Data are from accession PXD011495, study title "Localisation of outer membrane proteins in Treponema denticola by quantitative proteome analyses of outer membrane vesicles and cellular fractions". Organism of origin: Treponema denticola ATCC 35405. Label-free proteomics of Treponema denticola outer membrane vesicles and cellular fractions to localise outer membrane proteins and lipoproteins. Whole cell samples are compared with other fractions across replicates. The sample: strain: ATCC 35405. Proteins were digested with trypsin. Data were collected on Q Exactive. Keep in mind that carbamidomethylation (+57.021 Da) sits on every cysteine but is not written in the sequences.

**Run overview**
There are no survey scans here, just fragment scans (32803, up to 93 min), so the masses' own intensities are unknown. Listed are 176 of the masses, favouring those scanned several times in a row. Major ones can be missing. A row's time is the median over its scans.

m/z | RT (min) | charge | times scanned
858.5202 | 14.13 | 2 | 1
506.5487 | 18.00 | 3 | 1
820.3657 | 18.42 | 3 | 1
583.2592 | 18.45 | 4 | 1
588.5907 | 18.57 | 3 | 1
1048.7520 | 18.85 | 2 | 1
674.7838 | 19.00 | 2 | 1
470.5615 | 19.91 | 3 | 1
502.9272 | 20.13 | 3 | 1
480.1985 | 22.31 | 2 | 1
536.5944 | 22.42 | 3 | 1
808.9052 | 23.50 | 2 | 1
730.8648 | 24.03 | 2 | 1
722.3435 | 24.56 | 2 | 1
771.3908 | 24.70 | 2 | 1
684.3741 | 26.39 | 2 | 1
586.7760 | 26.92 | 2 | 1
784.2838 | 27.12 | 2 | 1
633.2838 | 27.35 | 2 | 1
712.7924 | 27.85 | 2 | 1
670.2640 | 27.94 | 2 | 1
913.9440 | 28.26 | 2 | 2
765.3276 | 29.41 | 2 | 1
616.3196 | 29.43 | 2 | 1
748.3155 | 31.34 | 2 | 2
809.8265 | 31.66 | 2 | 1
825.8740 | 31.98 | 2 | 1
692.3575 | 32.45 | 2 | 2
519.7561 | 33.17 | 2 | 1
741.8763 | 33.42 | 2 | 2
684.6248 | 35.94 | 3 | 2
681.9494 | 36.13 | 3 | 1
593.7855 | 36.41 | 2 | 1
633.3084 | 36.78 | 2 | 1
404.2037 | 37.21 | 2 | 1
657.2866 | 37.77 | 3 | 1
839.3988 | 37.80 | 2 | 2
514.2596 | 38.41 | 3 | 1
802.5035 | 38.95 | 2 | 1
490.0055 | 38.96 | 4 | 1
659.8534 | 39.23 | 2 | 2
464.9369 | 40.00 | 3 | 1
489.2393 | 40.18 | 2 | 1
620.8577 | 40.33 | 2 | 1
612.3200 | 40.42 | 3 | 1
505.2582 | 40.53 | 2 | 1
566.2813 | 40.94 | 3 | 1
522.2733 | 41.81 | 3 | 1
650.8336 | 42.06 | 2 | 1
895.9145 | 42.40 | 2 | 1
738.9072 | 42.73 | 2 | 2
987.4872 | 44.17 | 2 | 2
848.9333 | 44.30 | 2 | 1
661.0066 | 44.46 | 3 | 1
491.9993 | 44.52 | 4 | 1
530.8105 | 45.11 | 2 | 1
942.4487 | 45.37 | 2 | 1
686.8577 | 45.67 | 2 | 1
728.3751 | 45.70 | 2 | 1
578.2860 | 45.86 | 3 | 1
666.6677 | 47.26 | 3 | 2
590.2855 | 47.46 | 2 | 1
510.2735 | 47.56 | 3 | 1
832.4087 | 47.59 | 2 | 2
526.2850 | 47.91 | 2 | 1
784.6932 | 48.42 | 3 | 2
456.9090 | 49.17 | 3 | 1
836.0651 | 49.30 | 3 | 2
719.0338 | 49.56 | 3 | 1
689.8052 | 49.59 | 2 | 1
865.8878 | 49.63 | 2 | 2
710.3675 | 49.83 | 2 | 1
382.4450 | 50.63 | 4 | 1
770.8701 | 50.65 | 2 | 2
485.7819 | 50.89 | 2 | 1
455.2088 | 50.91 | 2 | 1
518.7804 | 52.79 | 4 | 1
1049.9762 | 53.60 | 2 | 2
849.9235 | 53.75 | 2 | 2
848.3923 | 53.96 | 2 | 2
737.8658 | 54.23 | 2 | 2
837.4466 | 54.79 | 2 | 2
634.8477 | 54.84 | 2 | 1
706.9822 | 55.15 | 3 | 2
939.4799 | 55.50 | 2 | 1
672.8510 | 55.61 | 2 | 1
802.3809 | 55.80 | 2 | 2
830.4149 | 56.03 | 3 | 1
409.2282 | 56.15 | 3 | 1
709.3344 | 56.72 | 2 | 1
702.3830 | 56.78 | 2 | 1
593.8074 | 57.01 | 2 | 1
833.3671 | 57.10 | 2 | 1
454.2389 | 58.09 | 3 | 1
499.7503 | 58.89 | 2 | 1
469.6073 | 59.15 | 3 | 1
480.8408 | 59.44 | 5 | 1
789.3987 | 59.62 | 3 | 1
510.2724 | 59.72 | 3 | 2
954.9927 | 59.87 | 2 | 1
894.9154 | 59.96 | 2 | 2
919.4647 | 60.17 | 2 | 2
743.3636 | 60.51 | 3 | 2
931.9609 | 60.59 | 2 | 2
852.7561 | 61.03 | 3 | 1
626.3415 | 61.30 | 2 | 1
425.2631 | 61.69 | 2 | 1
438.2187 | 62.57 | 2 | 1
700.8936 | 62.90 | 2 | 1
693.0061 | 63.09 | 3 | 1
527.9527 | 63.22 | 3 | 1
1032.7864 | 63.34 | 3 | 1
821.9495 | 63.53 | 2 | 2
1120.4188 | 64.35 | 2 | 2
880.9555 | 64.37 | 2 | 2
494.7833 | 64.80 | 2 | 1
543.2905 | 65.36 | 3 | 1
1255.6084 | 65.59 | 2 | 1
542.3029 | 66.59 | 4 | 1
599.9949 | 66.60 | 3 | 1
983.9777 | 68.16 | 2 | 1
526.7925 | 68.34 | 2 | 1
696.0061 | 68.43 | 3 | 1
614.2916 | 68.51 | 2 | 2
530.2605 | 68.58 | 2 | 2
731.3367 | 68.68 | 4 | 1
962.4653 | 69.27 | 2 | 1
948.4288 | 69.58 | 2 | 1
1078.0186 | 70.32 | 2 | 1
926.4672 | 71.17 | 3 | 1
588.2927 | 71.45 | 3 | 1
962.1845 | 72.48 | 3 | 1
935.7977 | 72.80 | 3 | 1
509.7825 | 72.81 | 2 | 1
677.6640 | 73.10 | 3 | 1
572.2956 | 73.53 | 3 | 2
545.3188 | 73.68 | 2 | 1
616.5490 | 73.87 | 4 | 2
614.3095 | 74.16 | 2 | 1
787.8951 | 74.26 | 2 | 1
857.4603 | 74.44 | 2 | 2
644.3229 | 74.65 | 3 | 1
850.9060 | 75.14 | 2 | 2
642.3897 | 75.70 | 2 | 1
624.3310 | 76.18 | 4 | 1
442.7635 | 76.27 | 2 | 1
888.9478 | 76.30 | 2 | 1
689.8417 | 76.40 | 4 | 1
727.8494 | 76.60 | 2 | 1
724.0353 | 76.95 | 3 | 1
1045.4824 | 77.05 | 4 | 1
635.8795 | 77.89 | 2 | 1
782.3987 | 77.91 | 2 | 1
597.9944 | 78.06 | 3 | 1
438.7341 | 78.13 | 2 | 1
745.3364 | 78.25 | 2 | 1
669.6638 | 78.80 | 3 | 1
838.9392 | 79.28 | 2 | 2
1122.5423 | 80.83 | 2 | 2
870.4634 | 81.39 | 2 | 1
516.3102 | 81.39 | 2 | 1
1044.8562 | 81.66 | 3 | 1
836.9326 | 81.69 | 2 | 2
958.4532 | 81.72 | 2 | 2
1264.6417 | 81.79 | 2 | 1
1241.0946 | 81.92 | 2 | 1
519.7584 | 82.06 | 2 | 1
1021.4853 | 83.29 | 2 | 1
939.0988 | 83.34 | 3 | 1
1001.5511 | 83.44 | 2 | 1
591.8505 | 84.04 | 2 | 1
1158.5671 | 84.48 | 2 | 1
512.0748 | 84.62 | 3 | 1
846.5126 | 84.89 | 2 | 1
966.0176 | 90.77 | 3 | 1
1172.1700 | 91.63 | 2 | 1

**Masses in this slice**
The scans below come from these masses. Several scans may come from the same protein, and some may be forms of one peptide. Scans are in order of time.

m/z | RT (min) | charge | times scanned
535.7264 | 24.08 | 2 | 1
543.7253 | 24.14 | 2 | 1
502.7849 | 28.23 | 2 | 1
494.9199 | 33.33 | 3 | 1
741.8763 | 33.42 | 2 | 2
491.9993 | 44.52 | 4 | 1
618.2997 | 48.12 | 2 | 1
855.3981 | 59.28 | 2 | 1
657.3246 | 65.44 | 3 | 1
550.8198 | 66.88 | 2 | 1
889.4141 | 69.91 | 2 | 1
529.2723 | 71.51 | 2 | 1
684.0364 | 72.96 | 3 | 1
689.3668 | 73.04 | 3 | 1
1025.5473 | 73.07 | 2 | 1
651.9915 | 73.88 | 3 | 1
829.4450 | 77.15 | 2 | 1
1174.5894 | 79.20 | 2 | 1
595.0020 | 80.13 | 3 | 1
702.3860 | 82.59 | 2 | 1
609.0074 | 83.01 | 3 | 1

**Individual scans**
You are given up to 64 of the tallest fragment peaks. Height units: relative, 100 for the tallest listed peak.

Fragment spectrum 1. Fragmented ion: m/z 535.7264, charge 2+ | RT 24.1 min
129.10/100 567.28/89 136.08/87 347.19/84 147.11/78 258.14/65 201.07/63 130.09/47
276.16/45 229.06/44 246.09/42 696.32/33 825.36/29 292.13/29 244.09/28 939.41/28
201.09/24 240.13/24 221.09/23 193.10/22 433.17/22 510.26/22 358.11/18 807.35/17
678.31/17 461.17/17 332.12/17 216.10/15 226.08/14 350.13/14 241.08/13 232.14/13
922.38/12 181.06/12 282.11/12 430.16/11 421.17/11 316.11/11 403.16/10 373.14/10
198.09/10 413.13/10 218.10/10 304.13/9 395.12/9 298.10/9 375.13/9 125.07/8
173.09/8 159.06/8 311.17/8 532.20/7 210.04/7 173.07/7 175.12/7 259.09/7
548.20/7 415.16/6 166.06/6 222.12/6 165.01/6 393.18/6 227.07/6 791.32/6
Labelled peaks:
m/z 147.11: y1
m/z 276.16: y2
m/z 347.19: y3
m/z 510.26: y4
m/z 567.28: y5
m/z 696.32: y6
m/z 825.36: y7
m/z 939.41: y8
m/z 246.09: b2
m/z 129.10: y1-H2O
m/z 130.09: y1-NH3
m/z 258.14: y2-H2O
m/z 678.31: y6-H2O
m/z 807.35: y7-H2O
m/z 922.38: y8-NH3
m/z 229.06: b2-NH3
m/z 358.11: b3-NH3
m/z 218.10: a2
m/z 193.10: internal-GY-CO
m/z 201.09: internal-AE
m/z 216.10: internal-NE-CO
m/z 221.09: internal-GY
m/z 226.08: internal-NE-H2O
m/z 241.08: internal-EE-H2O
m/z 244.09: internal-NE
m/z 259.09: internal-EE
m/z 292.13: internal-GYA
m/z 298.10: internal-EEG-H2O
m/z 316.11: internal-EEG
m/z 332.12: internal-EGY-H2O
m/z 350.13: internal-EGY
m/z 373.14: internal-NEE
m/z 421.17: internal-EGYA
m/z 430.16: internal-NEEG
m/z 136.08: Imm-Y
Candidate peptides:
* MNEEGYAEK [99%]

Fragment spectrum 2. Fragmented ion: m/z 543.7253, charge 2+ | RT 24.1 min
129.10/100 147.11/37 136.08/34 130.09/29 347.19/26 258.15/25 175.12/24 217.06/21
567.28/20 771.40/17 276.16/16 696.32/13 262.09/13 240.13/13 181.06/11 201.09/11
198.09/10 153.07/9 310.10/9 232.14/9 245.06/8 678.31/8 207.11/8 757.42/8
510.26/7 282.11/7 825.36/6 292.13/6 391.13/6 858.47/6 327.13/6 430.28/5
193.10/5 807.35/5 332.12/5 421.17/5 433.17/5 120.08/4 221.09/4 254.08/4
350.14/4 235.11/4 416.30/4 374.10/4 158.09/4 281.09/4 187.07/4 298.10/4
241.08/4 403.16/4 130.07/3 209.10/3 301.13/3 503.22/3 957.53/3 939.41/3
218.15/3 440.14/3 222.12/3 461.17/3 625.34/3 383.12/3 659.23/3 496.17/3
Compared with scan 1, this peptide measures about 16.00 Da heavier. Recurring here: scan 1's y1, y2, y3, y4, y5, y6, y7 and y8. Moved by the same mass: scan 1's b2 to 262.09.
Labelled peaks:
m/z 147.11: y1
m/z 276.16: y2
m/z 347.19: y3
m/z 510.26: y4
m/z 567.28: y5
m/z 696.32: y6
m/z 825.36: y7
m/z 939.41: y8
m/z 262.09: b2
m/z 391.13: b3
m/z 129.10: y1-H2O
m/z 130.09: y1-NH3
m/z 258.15: y2-H2O
m/z 678.31: y6-H2O
m/z 807.35: y7-H2O
m/z 198.09: b2-CH4SO
m/z 245.06: b2-NH3
m/z 327.13: b3-CH4SO
m/z 374.10: b3-NH3
m/z 187.07: internal-EG
m/z 193.10: internal-GY-CO
m/z 201.09: internal-AE
m/z 207.11: internal-YA-CO
m/z 221.09: internal-GY
m/z 235.11: internal-YA
m/z 292.13: internal-GYA
m/z 332.12: internal-EGY-H2O
m/z 350.14: internal-EGY
m/z 421.17: internal-EGYA
m/z 136.08: Imm-Y
Candidate peptides:
* M[+15.9949]NEEGYAEK [99%]

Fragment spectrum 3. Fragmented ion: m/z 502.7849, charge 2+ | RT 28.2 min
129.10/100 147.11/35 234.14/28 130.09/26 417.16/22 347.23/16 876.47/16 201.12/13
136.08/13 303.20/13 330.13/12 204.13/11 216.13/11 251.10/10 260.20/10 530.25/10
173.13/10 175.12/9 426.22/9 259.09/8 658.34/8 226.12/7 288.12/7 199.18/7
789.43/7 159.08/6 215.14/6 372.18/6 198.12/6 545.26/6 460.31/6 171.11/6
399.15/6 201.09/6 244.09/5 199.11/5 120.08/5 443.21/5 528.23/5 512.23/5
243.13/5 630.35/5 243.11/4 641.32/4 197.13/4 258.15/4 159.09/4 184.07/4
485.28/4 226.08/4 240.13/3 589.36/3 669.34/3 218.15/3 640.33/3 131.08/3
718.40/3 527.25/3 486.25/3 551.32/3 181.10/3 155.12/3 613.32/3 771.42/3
Labelled peaks:
m/z 147.11: y1
m/z 234.14: y2
m/z 347.23: y3
m/z 460.31: y4
m/z 589.36: y5
m/z 718.40: y6
m/z 789.43: y7
m/z 876.47: y8
m/z 216.13: b2
m/z 545.26: b5
m/z 658.34: b6
m/z 771.42: b7
m/z 129.10: y1-H2O
m/z 130.09: y1-NH3
m/z 198.12: b2-H2O
m/z 199.11: b2-NH3
m/z 527.25: b5-H2O
m/z 528.23: b5-NH3
m/z 640.33: b6-H2O
m/z 630.35: a6
m/z 288.12: internal-SAE
m/z 330.13: internal-AEE
m/z 372.18: internal-EEI
m/z 417.16: internal-SAEE
m/z 443.21: internal-AEEI
Candidate peptides:
* KSAEEILSK [99%]

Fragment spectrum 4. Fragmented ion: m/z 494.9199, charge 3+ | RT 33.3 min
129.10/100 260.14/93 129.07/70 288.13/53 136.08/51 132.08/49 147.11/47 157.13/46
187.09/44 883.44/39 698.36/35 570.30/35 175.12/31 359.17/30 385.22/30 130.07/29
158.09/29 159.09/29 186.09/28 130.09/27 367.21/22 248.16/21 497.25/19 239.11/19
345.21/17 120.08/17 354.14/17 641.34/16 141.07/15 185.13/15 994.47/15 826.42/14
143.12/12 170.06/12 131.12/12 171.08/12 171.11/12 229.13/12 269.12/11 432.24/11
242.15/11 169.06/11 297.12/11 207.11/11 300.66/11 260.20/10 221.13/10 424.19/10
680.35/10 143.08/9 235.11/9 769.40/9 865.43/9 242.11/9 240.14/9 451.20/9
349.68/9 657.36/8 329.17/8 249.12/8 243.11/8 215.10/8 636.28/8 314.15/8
Labelled peaks:
m/z 147.11: y1
m/z 248.16: y2
m/z 385.22: y3
m/z 570.30: y5
m/z 641.34: y6
m/z 698.36: y7
m/z 349.68: y7^2
m/z 769.40: y8
m/z 826.42: y9
m/z 883.44: y10
m/z 288.13: b2
m/z 359.17: b3
m/z 129.10: y1-H2O
m/z 130.09: y1-NH3
m/z 367.21: y3-H2O
m/z 680.35: y7-H2O
m/z 865.43: y10-H2O
m/z 994.47: y11-NH3
m/z 497.25: y11-H2O^2
m/z 260.14: a2
m/z 186.09: internal-GGA
m/z 314.15: internal-QGGA
m/z 424.19: internal-GQHT
m/z 159.09: Imm-W
Candidate peptides:
* TWALQGGAGAGQHTK [99%]

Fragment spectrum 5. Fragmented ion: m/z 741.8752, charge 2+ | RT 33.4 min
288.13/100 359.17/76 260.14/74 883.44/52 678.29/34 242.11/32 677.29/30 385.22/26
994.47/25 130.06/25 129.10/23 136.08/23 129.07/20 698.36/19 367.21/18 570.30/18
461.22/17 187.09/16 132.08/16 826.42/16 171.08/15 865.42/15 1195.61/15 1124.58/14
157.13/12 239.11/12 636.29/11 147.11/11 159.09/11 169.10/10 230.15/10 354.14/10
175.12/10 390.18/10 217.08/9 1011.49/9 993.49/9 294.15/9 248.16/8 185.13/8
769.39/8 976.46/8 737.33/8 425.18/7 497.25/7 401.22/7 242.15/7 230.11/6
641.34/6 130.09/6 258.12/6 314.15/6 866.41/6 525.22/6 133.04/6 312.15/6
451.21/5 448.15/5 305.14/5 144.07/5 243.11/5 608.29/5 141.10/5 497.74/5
Same neutral mass as scan 4, at another charge and at about the same time. Shared peaks include that scan's y2, y3, y5, y6, y7, y8, y9 and y10.
Labelled peaks:
m/z 147.11: y1
m/z 248.16: y2
m/z 385.22: y3
m/z 570.30: y5
m/z 641.34: y6
m/z 698.36: y7
m/z 769.39: y8
m/z 826.42: y9
m/z 883.44: y10
m/z 1011.49: y11
m/z 1124.58: y12
m/z 1195.61: y13
m/z 288.13: b2
m/z 359.17: b3
m/z 129.10: y1-H2O
m/z 130.09: y1-NH3
m/z 230.15: y2-H2O
m/z 367.21: y3-H2O
m/z 865.42: y10-H2O
m/z 866.41: y10-NH3
m/z 993.49: y11-H2O
m/z 994.47: y11-NH3
m/z 497.25: y11-H2O^2
m/z 497.74: y11-NH3^2
m/z 260.14: a2
m/z 129.07: internal-GA
m/z 157.13: internal-AL-CO
m/z 185.13: internal-AL
m/z 239.11: internal-HT
m/z 242.15: internal-LQ
m/z 258.12: internal-WA
m/z 314.15: internal-QGGA
m/z 159.09: Imm-W
Candidate peptides:
* TWALQGGAGAGQHTK [99%]

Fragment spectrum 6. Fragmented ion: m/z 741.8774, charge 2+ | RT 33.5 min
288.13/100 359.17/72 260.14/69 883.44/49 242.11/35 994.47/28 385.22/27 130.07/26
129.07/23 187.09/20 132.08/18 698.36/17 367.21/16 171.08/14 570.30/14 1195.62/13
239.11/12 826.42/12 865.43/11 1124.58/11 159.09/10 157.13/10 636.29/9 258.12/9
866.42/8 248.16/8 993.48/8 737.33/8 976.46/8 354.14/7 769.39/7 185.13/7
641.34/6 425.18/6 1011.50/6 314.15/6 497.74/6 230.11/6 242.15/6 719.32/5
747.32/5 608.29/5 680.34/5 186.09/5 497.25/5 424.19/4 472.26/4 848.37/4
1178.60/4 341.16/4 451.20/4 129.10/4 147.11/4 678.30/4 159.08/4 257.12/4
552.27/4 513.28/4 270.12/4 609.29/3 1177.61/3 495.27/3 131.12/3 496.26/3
Same neutral mass as scan 4, at another charge and at about the same time. The peaks in common include scan 4's y2, y3, y5, y6, y7, y8, y9 and y10.
Labelled peaks:
m/z 147.11: y1
m/z 248.16: y2
m/z 385.22: y3
m/z 513.28: y4
m/z 570.30: y5
m/z 641.34: y6
m/z 698.36: y7
m/z 769.39: y8
m/z 826.42: y9
m/z 883.44: y10
m/z 1011.50: y11
m/z 1124.58: y12
m/z 1195.62: y13
m/z 288.13: b2
m/z 359.17: b3
m/z 472.26: b4
m/z 129.10: y1-H2O
m/z 367.21: y3-H2O
m/z 496.26: y4-NH3
m/z 680.34: y7-H2O
m/z 865.43: y10-H2O
m/z 866.42: y10-NH3
m/z 993.48: y11-H2O
m/z 994.47: y11-NH3
m/z 497.25: y11-H2O^2
m/z 497.74: y11-NH3^2
m/z 1177.61: y13-H2O
m/z 1178.60: y13-NH3
m/z 270.12: b2-H2O
m/z 341.16: b3-H2O
m/z 260.14: a2
m/z 129.07: internal-GA
m/z 157.13: internal-AL-CO
m/z 185.13: internal-AL
m/z 186.09: internal-QG
m/z 239.11: internal-HT
m/z 242.15: internal-LQ
m/z 257.12: internal-AGQ
m/z 258.12: internal-WA
m/z 314.15: internal-QGGA
m/z 424.19: internal-GQHT
m/z 159.09: Imm-W
Candidate peptides:
* TWALQGGAGAGQHTK [99%]

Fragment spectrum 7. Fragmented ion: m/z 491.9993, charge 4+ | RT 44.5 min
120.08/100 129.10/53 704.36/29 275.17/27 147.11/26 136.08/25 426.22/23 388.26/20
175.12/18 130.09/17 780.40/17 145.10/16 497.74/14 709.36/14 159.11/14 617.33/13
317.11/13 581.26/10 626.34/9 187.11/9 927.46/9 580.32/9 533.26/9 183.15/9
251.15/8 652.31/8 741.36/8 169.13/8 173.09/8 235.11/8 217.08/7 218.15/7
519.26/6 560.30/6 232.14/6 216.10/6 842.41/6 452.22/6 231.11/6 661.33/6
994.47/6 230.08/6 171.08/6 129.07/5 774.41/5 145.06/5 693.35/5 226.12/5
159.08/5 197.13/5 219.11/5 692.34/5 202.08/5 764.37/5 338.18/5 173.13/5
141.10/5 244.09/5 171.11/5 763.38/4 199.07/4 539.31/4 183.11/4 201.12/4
Labelled peaks:
m/z 147.11: y1
m/z 218.15: y2
m/z 275.17: y3
m/z 388.26: y4
m/z 560.30: y6
m/z 617.33: y7
m/z 704.36: y8
m/z 129.10: b2^2
m/z 994.47: b8
m/z 497.74: b8^2
m/z 533.26: b9^2
m/z 130.09: y1-NH3
m/z 201.12: y2-NH3
m/z 129.07: internal-GA
m/z 145.06: internal-SG
m/z 159.11: internal-SV-CO
m/z 169.13: internal-PV-CO
m/z 171.11: internal-IG
m/z 187.11: internal-SV
m/z 197.13: internal-PV
m/z 202.08: internal-SGG
m/z 230.08: internal-GGD
m/z 235.11: internal-FS
m/z 317.11: internal-SGGD
m/z 120.08: Imm-F
Candidate peptides:
* KKECFSVDAPVSGGDIGAK [99%]

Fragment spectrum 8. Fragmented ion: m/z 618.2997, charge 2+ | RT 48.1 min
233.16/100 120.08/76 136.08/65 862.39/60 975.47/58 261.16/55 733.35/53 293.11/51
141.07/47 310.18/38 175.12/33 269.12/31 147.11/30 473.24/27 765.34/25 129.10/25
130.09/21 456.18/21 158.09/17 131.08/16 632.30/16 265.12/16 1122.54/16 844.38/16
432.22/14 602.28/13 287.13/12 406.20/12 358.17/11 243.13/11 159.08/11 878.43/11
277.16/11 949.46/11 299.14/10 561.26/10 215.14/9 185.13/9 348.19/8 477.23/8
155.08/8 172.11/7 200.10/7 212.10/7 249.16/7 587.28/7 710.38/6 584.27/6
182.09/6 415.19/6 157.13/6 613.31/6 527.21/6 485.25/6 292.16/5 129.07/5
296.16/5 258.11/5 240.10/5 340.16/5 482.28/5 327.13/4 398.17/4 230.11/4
Labelled peaks:
m/z 147.11: y1
m/z 310.18: y2
m/z 473.24: y3
m/z 602.28: y4
m/z 765.34: y5
m/z 878.43: y6
m/z 949.46: y7
m/z 159.08: b2
m/z 287.13: b3
m/z 358.17: b4
m/z 129.10: y1-H2O
m/z 130.09: y1-NH3
m/z 292.16: y2-H2O
m/z 584.27: y4-H2O
m/z 141.07: b2-H2O
m/z 269.12: b3-H2O
m/z 340.16: b4-H2O
m/z 131.08: a2
m/z 348.19: internal-AIY
m/z 406.20: internal-IYE
m/z 456.18: internal-YEY
m/z 477.23: internal-AIYE
m/z 136.08: Imm-Y
Candidate peptides:
* GTQAIYEYYK [99%]
Apparently also in the isolation window: NRVDQLTEANPMLGHR, 3+, precursor 617.65. Ions: y1 175.12, y4 482.28, b4 485.25, b5 613.31, y6 710.38

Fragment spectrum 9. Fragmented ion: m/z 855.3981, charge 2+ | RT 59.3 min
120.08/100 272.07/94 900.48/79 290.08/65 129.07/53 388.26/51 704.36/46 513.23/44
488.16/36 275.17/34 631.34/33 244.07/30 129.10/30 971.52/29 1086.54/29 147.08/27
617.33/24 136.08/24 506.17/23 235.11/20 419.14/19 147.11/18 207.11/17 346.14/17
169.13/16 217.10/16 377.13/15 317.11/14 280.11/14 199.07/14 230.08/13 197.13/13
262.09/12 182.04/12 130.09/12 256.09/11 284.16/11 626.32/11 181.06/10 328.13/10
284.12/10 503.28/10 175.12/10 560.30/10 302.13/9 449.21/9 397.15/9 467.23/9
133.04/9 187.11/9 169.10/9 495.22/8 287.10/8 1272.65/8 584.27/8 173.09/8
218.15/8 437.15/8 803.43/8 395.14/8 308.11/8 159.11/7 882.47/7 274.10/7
Labelled peaks:
m/z 147.11: y1
m/z 218.15: y2
m/z 275.17: y3
m/z 388.26: y4
m/z 503.28: y5
m/z 560.30: y6
m/z 617.33: y7
m/z 704.36: y8
m/z 803.43: y9
m/z 900.48: y10
m/z 971.52: y11
m/z 1086.54: y12
m/z 1272.65: y14
m/z 290.08: b2
m/z 437.15: b3
m/z 129.10: y1-H2O
m/z 130.09: y1-NH3
m/z 882.47: y10-H2O
m/z 272.07: b2-H2O
m/z 419.14: b3-H2O
m/z 506.17: b4-H2O
m/z 262.09: a2
m/z 129.07: internal-GA
m/z 159.11: internal-SV-CO
m/z 169.10: internal-AP
m/z 169.13: internal-PV-CO
m/z 187.11: internal-SV
m/z 197.13: internal-PV
m/z 207.11: internal-FS-CO
m/z 217.10: internal-FS-H2O
m/z 230.08: internal-GGD
m/z 235.11: internal-FS
m/z 280.11: internal-CF-CO
m/z 284.12: internal-DAP
m/z 284.16: internal-PVS
m/z 302.13: internal-SVD
m/z 308.11: internal-CF
m/z 317.11: internal-SGGD
m/z 377.13: internal-CFS-H2O
m/z 395.14: internal-CFS
m/z 449.21: internal-FSVD
m/z 513.23: internal-PVSGGD
m/z 120.08: Imm-F
m/z 133.04: Imm-C(cam)
Candidate peptides:
* ECFSVDAPVSGGDIGAK via the M+1 peak [99%]

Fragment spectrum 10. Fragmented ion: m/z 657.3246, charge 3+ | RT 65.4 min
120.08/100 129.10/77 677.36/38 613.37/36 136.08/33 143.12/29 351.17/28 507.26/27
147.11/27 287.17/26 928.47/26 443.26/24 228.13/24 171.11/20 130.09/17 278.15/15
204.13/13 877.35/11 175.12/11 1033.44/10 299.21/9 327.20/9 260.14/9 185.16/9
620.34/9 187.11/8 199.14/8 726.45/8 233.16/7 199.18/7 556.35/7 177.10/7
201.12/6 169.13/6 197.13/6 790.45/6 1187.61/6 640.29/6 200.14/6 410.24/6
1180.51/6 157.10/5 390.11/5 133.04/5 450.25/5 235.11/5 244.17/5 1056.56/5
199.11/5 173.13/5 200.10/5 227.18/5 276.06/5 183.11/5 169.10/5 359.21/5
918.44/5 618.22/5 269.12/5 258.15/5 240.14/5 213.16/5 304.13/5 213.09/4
Labelled peaks:
m/z 147.11: y1
m/z 204.13: y2
m/z 351.17: y3
m/z 507.26: y5
m/z 620.34: y6
m/z 677.36: y7
m/z 790.45: y8
m/z 260.14: b2
m/z 359.21: b3
m/z 877.35: b7
m/z 1033.44: b9
m/z 1180.51: b10
m/z 129.10: y1-H2O
m/z 130.09: y1-NH3
m/z 187.11: y2-NH3
m/z 287.17: y3-CH4SO
m/z 443.26: y5-CH4SO
m/z 556.35: y6-CH4SO
m/z 613.37: y7-CH4SO
m/z 726.45: y8-CH4SO
m/z 228.13: internal-GLG
m/z 304.13: internal-GVM[+15.9949]
m/z 327.20: internal-GLGV
m/z 390.11: internal-NCD
m/z 120.08: Imm-F
m/z 133.04: Imm-C(cam)
Candidate peptides:
* MKVENCDVGFIGLGVM[+15.9949]GK [99%]

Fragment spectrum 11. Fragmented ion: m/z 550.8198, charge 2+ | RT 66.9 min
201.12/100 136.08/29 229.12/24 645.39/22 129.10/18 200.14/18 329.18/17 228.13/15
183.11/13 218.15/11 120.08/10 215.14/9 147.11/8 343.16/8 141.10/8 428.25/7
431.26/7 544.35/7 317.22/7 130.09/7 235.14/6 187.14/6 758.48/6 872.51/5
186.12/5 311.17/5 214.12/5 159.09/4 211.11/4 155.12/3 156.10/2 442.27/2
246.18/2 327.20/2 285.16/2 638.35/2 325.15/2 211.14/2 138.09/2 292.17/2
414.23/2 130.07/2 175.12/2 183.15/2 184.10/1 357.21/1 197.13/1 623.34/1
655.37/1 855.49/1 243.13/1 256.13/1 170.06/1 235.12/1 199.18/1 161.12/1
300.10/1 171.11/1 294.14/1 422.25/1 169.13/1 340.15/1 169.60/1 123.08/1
Labelled peaks:
m/z 147.11: y1
m/z 218.15: y2
m/z 317.22: y3
m/z 431.26: y4
m/z 544.35: y5
m/z 645.39: y6
m/z 758.48: y7
m/z 872.51: y8
m/z 229.12: b2
m/z 343.16: b3
m/z 129.10: y1-H2O
m/z 130.09: y1-NH3
m/z 200.14: y2-H2O
m/z 414.23: y4-NH3
m/z 428.25: y8-NH3^2
m/z 211.11: b2-H2O
m/z 325.15: b3-H2O
m/z 201.12: a2
m/z 171.11: internal-VA
m/z 186.12: internal-NV-CO
m/z 187.14: internal-IT-CO
m/z 197.13: internal-IT-H2O
m/z 214.12: internal-NV
m/z 215.14: internal-IT
m/z 228.13: internal-LN
m/z 285.16: internal-NVA
m/z 311.17: internal-NIT-H2O
m/z 327.20: internal-LNV
m/z 329.18: internal-NIT
m/z 442.27: internal-LNIT
Candidate peptides:
* DLNITLNVAK [99%]

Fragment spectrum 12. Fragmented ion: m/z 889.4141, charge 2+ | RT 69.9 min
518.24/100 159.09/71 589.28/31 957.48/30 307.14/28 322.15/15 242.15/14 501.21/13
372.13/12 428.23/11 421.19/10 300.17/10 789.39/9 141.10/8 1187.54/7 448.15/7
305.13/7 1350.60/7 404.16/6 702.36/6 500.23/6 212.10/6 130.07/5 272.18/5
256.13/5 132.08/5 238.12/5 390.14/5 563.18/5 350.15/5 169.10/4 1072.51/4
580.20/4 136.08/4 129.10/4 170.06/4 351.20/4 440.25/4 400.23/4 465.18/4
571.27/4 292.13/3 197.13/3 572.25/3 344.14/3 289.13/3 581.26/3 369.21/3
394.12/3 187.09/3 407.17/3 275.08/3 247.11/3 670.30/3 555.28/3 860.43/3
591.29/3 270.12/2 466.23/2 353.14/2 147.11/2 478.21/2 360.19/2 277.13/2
Labelled peaks:
m/z 147.11: y1
m/z 307.14: y2
m/z 421.19: y3
m/z 518.24: y4
m/z 589.28: y5
m/z 702.36: y6
m/z 789.39: y7
m/z 860.43: y8
m/z 957.48: y9
m/z 1072.51: y10
m/z 1187.54: y11
m/z 1350.60: y12
m/z 242.15: b3
m/z 428.23: b4
m/z 591.29: b5
m/z 129.10: y1-H2O
m/z 289.13: y2-H2O
m/z 404.16: y3-NH3
m/z 500.23: y4-H2O
m/z 501.21: y4-NH3
m/z 572.25: y5-NH3
m/z 400.23: a4
m/z 141.10: internal-PA-CO
m/z 169.10: internal-PA
m/z 212.10: internal-PN
m/z 238.12: internal-PAS-H2O
m/z 256.13: internal-PAS
m/z 272.18: internal-IW-CO
m/z 275.08: internal-NC
m/z 300.17: internal-IW
m/z 322.15: internal-WY-CO
m/z 350.15: internal-WY
m/z 369.21: internal-PASL
m/z 372.13: internal-PNC
m/z 394.12: internal-YDD
m/z 440.25: internal-PASLA
m/z 465.18: internal-WYD
m/z 580.20: internal-WYDD
m/z 136.08: Imm-Y
m/z 159.09: Imm-W
Candidate peptides:
* GAIWYDDPASLAPNCK [99%]

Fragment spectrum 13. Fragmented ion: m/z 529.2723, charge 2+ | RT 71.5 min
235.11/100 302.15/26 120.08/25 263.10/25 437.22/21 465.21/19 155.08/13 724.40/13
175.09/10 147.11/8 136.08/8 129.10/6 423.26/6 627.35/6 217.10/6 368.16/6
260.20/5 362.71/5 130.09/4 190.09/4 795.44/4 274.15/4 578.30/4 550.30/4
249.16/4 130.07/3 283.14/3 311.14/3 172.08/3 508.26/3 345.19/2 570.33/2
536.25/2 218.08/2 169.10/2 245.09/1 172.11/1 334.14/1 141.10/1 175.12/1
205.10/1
Labelled peaks:
m/z 147.11: y1
m/z 260.20: y2
m/z 423.26: y3
m/z 570.33: y4
m/z 627.35: y5
m/z 724.40: y6
m/z 362.71: y6^2
m/z 795.44: y7
m/z 263.10: b2
m/z 334.14: b3
m/z 129.10: y1-H2O
m/z 130.09: y1-NH3
m/z 245.09: b2-H2O
m/z 235.11: a2
m/z 141.10: internal-AP-CO
m/z 155.08: internal-PG
m/z 169.10: internal-AP
m/z 205.10: internal-GF
m/z 283.14: internal-FY-CO
m/z 302.15: internal-PGF
m/z 311.14: internal-FY
m/z 368.16: internal-GFY
m/z 465.21: internal-PGFY
m/z 578.30: internal-PGFYI
m/z 120.08: Imm-F
m/z 136.08: Imm-Y
Candidate peptides:
* DFAPGFYIK [99%]

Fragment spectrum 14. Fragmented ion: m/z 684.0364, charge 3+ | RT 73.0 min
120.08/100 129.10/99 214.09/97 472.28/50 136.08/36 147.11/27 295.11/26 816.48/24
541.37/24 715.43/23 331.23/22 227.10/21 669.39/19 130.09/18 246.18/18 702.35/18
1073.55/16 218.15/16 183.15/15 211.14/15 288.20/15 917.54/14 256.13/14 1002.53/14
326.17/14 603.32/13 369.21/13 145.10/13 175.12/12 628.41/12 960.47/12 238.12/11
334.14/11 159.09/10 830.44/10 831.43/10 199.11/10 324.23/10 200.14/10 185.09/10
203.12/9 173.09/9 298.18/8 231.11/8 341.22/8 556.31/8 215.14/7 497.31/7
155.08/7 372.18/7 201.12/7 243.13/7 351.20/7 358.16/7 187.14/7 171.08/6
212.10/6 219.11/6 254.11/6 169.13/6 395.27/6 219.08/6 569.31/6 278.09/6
Labelled peaks:
m/z 147.11: y1
m/z 218.15: y2
m/z 331.23: y3
m/z 541.37: y5
m/z 628.41: y6
m/z 715.43: y7
m/z 816.48: y8
m/z 917.54: y9
m/z 173.09: b2
m/z 556.31: b6
m/z 669.39: b7
m/z 1002.53: b10
m/z 129.10: y1-H2O
m/z 130.09: y1-NH3
m/z 200.14: y2-H2O
m/z 201.12: y2-NH3
m/z 155.08: b2-H2O
m/z 145.10: a2
m/z 238.12: internal-PGT-H2O
m/z 256.13: internal-PGT
m/z 298.18: internal-SPI
m/z 324.23: internal-PIL
m/z 334.14: internal-FAD
m/z 369.21: internal-PGTI
m/z 395.27: internal-PILA
m/z 120.08: Imm-F
Candidate peptides:
* TAKPGTIFADMTTSSPILAK [99%]
Apparently also in the isolation window: FM[+15.9949]IEEVMPEVK, 2+, precursor 684.33. Ions: y2 246.18, b2 295.11, y4 472.28, y5 603.32, y7 831.43, y8 960.47, y9 1073.55

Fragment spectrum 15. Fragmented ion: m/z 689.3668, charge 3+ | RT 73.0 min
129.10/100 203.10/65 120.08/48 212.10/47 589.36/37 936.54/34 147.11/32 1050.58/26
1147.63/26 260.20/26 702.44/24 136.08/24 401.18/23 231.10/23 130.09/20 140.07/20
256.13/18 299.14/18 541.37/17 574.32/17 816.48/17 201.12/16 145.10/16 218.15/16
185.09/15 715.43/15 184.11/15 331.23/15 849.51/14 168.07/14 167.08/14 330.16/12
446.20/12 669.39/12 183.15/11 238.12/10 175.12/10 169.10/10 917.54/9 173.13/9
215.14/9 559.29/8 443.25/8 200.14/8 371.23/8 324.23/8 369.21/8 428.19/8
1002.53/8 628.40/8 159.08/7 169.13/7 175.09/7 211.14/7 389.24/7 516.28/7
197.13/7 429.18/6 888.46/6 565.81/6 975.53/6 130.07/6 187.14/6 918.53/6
Relative to scan 14, the neutral mass is about 15.99 Da heavier. Shared peaks include that scan's y1, y2, y3, y5, y6, y7, y8 and y9.
Labelled peaks:
m/z 147.11: y1
m/z 218.15: y2
m/z 331.23: y3
m/z 541.37: y5
m/z 628.40: y6
m/z 715.43: y7
m/z 816.48: y8
m/z 917.54: y9
m/z 669.39: b7
m/z 1002.53: b10
m/z 129.10: y1-H2O
m/z 130.09: y1-NH3
m/z 200.14: y2-H2O
m/z 201.12: y2-NH3
m/z 145.10: a2
m/z 238.12: internal-PGT-H2O
m/z 256.13: internal-PGT
m/z 324.23: internal-PIL
m/z 369.21: internal-PGTI
m/z 516.28: internal-PGTIF
m/z 120.08: Imm-F
Candidate peptides:
* TAKPGTIFADM[+15.9949]TTSSPILAK [99%]

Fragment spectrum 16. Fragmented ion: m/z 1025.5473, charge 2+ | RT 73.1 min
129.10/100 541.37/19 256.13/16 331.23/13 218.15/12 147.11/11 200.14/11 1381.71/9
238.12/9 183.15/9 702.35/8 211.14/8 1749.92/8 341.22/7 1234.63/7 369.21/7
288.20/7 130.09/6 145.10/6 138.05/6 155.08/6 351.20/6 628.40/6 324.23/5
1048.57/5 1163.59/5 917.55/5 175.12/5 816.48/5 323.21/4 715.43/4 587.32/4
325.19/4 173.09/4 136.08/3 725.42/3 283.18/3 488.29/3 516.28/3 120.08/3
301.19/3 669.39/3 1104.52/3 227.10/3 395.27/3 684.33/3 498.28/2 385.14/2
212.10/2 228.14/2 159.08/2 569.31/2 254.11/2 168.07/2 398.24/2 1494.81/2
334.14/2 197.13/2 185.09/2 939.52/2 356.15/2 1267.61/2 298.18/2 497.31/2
The same neutral mass as scan 14, in a different charge state and at about the same time. Shared peaks include that scan's b7, y1, y2, y3, y5, y6, y7 and y8.
Labelled peaks:
m/z 147.11: y1
m/z 218.15: y2
m/z 331.23: y3
m/z 541.37: y5
m/z 628.40: y6
m/z 715.43: y7
m/z 816.48: y8
m/z 1048.57: y10
m/z 1163.59: y11
m/z 1381.71: y13
m/z 1494.81: y14
m/z 1749.92: y17
m/z 939.52: y18^2
m/z 173.09: b2
m/z 301.19: b3
m/z 398.24: b4
m/z 669.39: b7
m/z 129.10: y1-H2O
m/z 130.09: y1-NH3
m/z 200.14: y2-H2O
m/z 516.28: y10-NH3^2
m/z 155.08: b2-H2O
m/z 283.18: b3-H2O
m/z 145.10: a2
m/z 238.12: internal-PGT-H2O
m/z 256.13: internal-PGT
m/z 298.18: internal-SPI
m/z 324.23: internal-PIL
m/z 334.14: internal-FAD
m/z 369.21: internal-PGTI
m/z 395.27: internal-PILA
m/z 587.32: internal-PGTIFA
m/z 120.08: Imm-F
Candidate peptides:
* TAKPGTIFADMTTSSPILAK [99%]

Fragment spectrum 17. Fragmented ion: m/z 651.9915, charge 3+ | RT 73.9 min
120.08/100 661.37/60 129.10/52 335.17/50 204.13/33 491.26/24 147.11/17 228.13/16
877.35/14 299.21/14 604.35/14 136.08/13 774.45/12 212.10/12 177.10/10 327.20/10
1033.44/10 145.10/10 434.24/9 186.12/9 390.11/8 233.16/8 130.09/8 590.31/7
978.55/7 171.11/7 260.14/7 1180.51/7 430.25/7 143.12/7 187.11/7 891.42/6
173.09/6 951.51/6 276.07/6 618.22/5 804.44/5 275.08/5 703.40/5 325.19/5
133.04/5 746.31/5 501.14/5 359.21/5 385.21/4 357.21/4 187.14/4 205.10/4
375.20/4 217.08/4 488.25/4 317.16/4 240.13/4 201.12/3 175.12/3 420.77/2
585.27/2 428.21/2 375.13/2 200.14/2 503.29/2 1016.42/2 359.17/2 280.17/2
Against scan 10, the neutral mass is about 16.00 Da lighter. The peaks in common include scan 10's b2, b3, b7, b9, b10, y1 and y2. Shifted by that mass: that scan's y3 to 335.17, y5 to 491.26, y6 to 604.35, y7 to 661.37, y8 to 774.45.
Labelled peaks:
m/z 147.11: y1
m/z 204.13: y2
m/z 335.17: y3
m/z 434.24: y4
m/z 491.26: y5
m/z 604.35: y6
m/z 661.37: y7
m/z 774.45: y8
m/z 978.55: y10
m/z 260.14: b2
m/z 359.21: b3
m/z 488.25: b4
m/z 877.35: b7
m/z 1033.44: b9
m/z 1180.51: b10
m/z 129.10: y1-H2O
m/z 130.09: y1-NH3
m/z 186.12: y2-H2O
m/z 187.11: y2-NH3
m/z 317.16: y3-H2O
m/z 585.27: b5-NH3
m/z 1016.42: b9-NH3
m/z 143.12: internal-IG-CO
m/z 171.11: internal-IG
m/z 177.10: internal-GF-CO
m/z 205.10: internal-GF
m/z 228.13: internal-GLG
m/z 275.08: internal-NC
m/z 276.07: internal-CD
m/z 327.20: internal-GLGV
m/z 357.21: internal-KVE
m/z 375.13: internal-CDV
m/z 375.20: internal-GFIG
m/z 390.11: internal-NCD
m/z 120.08: Imm-F
m/z 133.04: Imm-C(cam)
Candidate peptides:
* MKVENCDVGFIGLGVMGK [99%]

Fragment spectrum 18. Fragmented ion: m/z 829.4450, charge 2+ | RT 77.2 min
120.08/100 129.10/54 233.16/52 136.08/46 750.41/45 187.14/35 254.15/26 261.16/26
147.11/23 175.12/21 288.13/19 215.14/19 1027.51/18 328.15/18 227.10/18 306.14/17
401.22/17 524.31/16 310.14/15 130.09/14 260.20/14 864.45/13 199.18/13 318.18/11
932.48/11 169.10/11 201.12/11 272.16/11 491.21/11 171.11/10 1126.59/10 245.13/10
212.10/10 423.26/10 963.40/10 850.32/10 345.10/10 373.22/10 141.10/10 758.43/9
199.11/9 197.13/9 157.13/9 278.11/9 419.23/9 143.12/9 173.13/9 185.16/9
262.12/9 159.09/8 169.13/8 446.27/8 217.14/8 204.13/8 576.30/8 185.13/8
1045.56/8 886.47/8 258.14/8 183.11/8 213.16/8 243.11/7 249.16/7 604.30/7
Labelled peaks:
m/z 147.11: y1
m/z 260.20: y2
m/z 423.26: y3
m/z 524.31: y4
m/z 750.41: y6
m/z 864.45: y7
m/z 1027.51: y8
m/z 261.16: b2
m/z 318.18: b3
m/z 419.23: b4
m/z 129.10: y1-H2O
m/z 130.09: y1-NH3
m/z 401.22: b4-H2O
m/z 233.16: a2
m/z 185.16: internal-LV-CO
m/z 187.14: internal-TL-CO
m/z 197.13: internal-TL-H2O
m/z 199.11: internal-PE-CO
m/z 212.10: internal-NP
m/z 213.16: internal-LV
m/z 215.14: internal-TL
m/z 227.10: internal-PE
m/z 254.15: internal-GTL-H2O
m/z 272.16: internal-GTL
m/z 278.11: internal-YN
m/z 288.13: internal-FGT-H2O
m/z 306.14: internal-FGT
m/z 310.14: internal-PET-H2O
m/z 328.15: internal-PET
m/z 491.21: internal-PETY
m/z 604.30: internal-PETYL
m/z 120.08: Imm-F
m/z 136.08: Imm-Y
Candidate peptides:
* IFGTLVYNPETYLK [99%]

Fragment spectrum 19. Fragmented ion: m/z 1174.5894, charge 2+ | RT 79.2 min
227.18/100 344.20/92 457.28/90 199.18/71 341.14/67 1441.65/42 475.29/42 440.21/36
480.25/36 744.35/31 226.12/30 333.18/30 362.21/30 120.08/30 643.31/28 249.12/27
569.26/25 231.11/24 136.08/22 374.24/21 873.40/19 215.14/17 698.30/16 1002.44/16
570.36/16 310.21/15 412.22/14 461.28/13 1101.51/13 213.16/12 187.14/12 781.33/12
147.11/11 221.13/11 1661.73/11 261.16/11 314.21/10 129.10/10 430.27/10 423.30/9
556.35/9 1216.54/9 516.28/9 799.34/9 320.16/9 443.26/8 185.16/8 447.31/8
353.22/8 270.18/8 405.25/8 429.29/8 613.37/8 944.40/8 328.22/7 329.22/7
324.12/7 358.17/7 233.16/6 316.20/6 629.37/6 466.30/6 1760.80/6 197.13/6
Labelled peaks:
m/z 147.11: y1
m/z 333.18: y3
m/z 480.25: y4
m/z 643.31: y5
m/z 744.35: y6
m/z 873.40: y7
m/z 1002.44: y8
m/z 1101.51: y9
m/z 1216.54: y10
m/z 1441.65: y12
m/z 1661.73: y14
m/z 1760.80: y15
m/z 227.18: b2
m/z 374.24: b3
m/z 475.29: b4
m/z 129.10: y1-H2O
m/z 457.28: b4-H2O
m/z 570.36: b5-H2O
m/z 199.18: a2
m/z 185.16: internal-IV-CO
m/z 187.14: internal-TI-CO
m/z 197.13: internal-TI-H2O
m/z 213.16: internal-IV
m/z 215.14: internal-TI
m/z 221.13: internal-FT-CO
m/z 226.12: internal-PQ
m/z 231.11: internal-FT-H2O
m/z 233.16: internal-IF-CO
m/z 249.12: internal-FT
m/z 261.16: internal-IF
m/z 270.18: internal-IVG
m/z 314.21: internal-TIV
m/z 320.16: internal-VGY
m/z 341.14: internal-PQD
m/z 344.20: internal-IFT-H2O
m/z 362.21: internal-IFT
m/z 440.21: internal-PQDV
m/z 461.28: internal-FTIV
m/z 569.26: internal-PQDVE
m/z 698.30: internal-PQDVEE
m/z 120.08: Imm-F
m/z 136.08: Imm-Y
Candidate peptides:
* IIFTIVGYPQDVEETYFGEK [99%]

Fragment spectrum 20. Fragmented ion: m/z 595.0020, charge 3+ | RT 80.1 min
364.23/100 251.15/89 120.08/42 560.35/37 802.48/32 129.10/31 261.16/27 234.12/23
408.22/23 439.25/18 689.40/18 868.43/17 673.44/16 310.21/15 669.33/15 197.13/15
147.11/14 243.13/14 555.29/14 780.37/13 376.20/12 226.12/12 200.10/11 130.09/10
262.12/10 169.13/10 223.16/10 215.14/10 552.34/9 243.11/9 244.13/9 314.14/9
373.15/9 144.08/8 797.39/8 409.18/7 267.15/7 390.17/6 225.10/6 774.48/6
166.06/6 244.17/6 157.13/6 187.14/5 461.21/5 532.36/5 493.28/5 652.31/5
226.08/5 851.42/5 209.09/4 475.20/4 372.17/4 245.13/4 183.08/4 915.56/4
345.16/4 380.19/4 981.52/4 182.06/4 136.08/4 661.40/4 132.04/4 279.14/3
Labelled peaks:
m/z 147.11: y1
m/z 261.16: y2
m/z 408.22: y3
m/z 555.29: y4
m/z 669.33: y5
m/z 797.39: y6
m/z 868.43: y7
m/z 981.52: y8
m/z 251.15: b2
m/z 364.23: b3
m/z 560.35: b5
m/z 673.44: b6
m/z 802.48: b7
m/z 915.56: b8
m/z 129.10: y1-H2O
m/z 130.09: y1-NH3
m/z 244.13: y2-NH3
m/z 652.31: y5-NH3
m/z 780.37: y6-NH3
m/z 223.16: a2
m/z 532.36: a5
m/z 169.13: internal-PV-CO
m/z 197.13: internal-PV
m/z 200.10: internal-AQ
m/z 215.14: internal-LE-CO
m/z 234.12: internal-NF-CO
m/z 243.11: internal-QN
m/z 243.13: internal-LE
m/z 262.12: internal-NF
m/z 310.21: internal-IPV
m/z 314.14: internal-AQN
m/z 409.18: internal-NFF
m/z 439.25: internal-PVLE
m/z 461.21: internal-AQNF
m/z 120.08: Imm-F
Candidate peptides:
* LHIPVLELAQNFFNK [99%]

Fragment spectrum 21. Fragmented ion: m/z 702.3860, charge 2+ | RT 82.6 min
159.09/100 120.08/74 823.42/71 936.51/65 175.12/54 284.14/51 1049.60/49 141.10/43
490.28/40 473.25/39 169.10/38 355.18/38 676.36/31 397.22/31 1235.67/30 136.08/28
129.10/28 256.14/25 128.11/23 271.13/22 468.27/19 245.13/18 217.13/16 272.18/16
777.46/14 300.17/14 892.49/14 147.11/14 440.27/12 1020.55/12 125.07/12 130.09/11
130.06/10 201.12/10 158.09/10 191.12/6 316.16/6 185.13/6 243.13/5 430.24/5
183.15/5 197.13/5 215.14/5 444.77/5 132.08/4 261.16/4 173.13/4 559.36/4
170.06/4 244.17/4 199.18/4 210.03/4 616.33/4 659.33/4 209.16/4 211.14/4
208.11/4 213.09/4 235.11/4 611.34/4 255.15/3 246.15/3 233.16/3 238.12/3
Labelled peaks:
m/z 175.12: y1
m/z 246.15: y2
m/z 490.28: y4
m/z 676.36: y5
m/z 823.42: y6
m/z 936.51: y7
m/z 1049.60: y8
m/z 1235.67: y9
m/z 169.10: b2
m/z 355.18: b3
m/z 468.27: b4
m/z 158.09: y1-NH3
m/z 473.25: y4-NH3
m/z 659.33: y5-NH3
m/z 141.10: a2
m/z 440.27: a4
m/z 217.13: internal-PF-CO
m/z 233.16: internal-IF-CO
m/z 245.13: internal-PF
m/z 256.14: internal-PW-CO
m/z 261.16: internal-IF
m/z 272.18: internal-WL-CO
m/z 284.14: internal-PW
m/z 300.17: internal-WL
m/z 316.16: internal-PFA
m/z 397.22: internal-PWL
m/z 120.08: Imm-F
m/z 159.09: Imm-W
Candidate peptides:
* APWLIFWPFAR [99%]

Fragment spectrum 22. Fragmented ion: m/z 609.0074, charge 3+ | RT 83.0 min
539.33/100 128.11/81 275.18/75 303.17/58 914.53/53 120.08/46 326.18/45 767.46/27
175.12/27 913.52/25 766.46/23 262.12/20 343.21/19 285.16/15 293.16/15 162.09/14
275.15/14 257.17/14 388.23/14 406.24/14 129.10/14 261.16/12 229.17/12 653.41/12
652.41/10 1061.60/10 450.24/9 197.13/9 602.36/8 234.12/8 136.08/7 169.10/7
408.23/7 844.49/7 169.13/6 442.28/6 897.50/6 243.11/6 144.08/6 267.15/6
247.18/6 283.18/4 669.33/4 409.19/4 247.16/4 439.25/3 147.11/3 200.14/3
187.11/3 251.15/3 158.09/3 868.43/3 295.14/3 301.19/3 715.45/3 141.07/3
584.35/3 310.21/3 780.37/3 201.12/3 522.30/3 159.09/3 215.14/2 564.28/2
Compared with scan 20, this peptide measures about 42.02 Da heavier. Shared peaks include scan 20's y1, y2, y3, y5 and y7. Moved by the same mass: scan 20's b2 to 293.16, b3 to 406.24, b5 to 602.36, b6 to 715.45, b7 to 844.49.
Labelled peaks:
m/z 147.11: y1
m/z 261.16: y2
m/z 408.23: y3
m/z 669.33: y5
m/z 868.43: y7
m/z 293.16: b2
m/z 406.24: b3
m/z 602.36: b5
m/z 715.45: b6
m/z 844.49: b7
m/z 129.10: y1-H2O
m/z 780.37: y6-NH3
m/z 275.15: b2-H2O
m/z 388.23: b3-H2O
m/z 584.35: b5-H2O
m/z 128.11: a1
m/z 310.21: internal-IPV
m/z 409.19: internal-NFF
m/z 439.25: internal-PVLE
m/z 120.08: Imm-F
Candidate peptides:
* [+42.0106]-LHIPVLELAQNFFNK [70%]

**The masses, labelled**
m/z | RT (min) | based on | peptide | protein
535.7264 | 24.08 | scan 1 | MNEEGYAEK | 3-hydroxyacid dehydrogenase family protein (Q73P00)
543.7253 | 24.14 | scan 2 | M[+15.9949]NEEGYAEK | 3-hydroxyacid dehydrogenase family protein (Q73P00)
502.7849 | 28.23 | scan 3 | KSAEEILSK | 3-hydroxyacid dehydrogenase family protein (Q73P00)
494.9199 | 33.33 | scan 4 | TWALQGGAGAGQHTK | 3-hydroxyacid dehydrogenase family protein (Q73P00)
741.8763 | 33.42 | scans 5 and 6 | TWALQGGAGAGQHTK | 3-hydroxyacid dehydrogenase family protein (Q73P00)
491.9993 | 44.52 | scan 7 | KKECFSVDAPVSGGDIGAK | 3-hydroxyacid dehydrogenase family protein (Q73P00)
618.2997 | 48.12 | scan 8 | GTQAIYEYYK | 3-hydroxyacid dehydrogenase family protein (Q73P00)
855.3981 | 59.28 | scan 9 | ECFSVDAPVSGGDIGAK via the M+1 peak | 3-hydroxyacid dehydrogenase family protein (Q73P00)
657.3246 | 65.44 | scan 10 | MKVENCDVGFIGLGVM[+15.9949]GK | 3-hydroxyacid dehydrogenase family protein (Q73P00)
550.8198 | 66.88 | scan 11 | DLNITLNVAK | 3-hydroxyacid dehydrogenase family protein (Q73P00)
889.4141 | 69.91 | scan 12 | GAIWYDDPASLAPNCK | 3-hydroxyacid dehydrogenase family protein (Q73P00)
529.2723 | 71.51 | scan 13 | DFAPGFYIK | 3-hydroxyacid dehydrogenase family protein (Q73P00)
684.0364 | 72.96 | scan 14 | TAKPGTIFADMTTSSPILAK | 3-hydroxyacid dehydrogenase family protein (Q73P00)
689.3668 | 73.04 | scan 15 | TAKPGTIFADM[+15.9949]TTSSPILAK | 3-hydroxyacid dehydrogenase family protein (Q73P00)
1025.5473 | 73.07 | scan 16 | TAKPGTIFADMTTSSPILAK | 3-hydroxyacid dehydrogenase family protein (Q73P00)
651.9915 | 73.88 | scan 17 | MKVENCDVGFIGLGVMGK | 3-hydroxyacid dehydrogenase family protein (Q73P00)
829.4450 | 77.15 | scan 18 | IFGTLVYNPETYLK | lgt
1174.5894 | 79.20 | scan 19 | IIFTIVGYPQDVEETYFGEK | 3-hydroxyacid dehydrogenase family protein (Q73P00)
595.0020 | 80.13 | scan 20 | LHIPVLELAQNFFNK | 3-hydroxyacid dehydrogenase family protein (Q73P00)
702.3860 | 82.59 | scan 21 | APWLIFWPFAR | lgt
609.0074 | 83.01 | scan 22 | [+42.0106]-LHIPVLELAQNFFNK (uncertain) | 3-hydroxyacid dehydrogenase family protein (Q73P00), if the peptide is right

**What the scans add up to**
- Scans 1, 2, 3, 4, 5, 6, 7, 8, 9, 10, 11, 12, 13, 14, 15, 16, 17, 19 and 20: 13 peptides of 3-hydroxyacid dehydrogenase family protein (TDE_1000, Q73P00). These scans cover residues 1-18, 39-83, 88-107, 115-133, 161-175, 231-239, 244-253 and 257-290 of its 292 residues. Scan 22 may belong here too.
- Scans 18 and 21: 2 peptides of Phosphatidylglycerol--prolipoprotein diacylglyceryl transferase (lgt, P60974). These scans cover residues 81-105 of its 338 residues.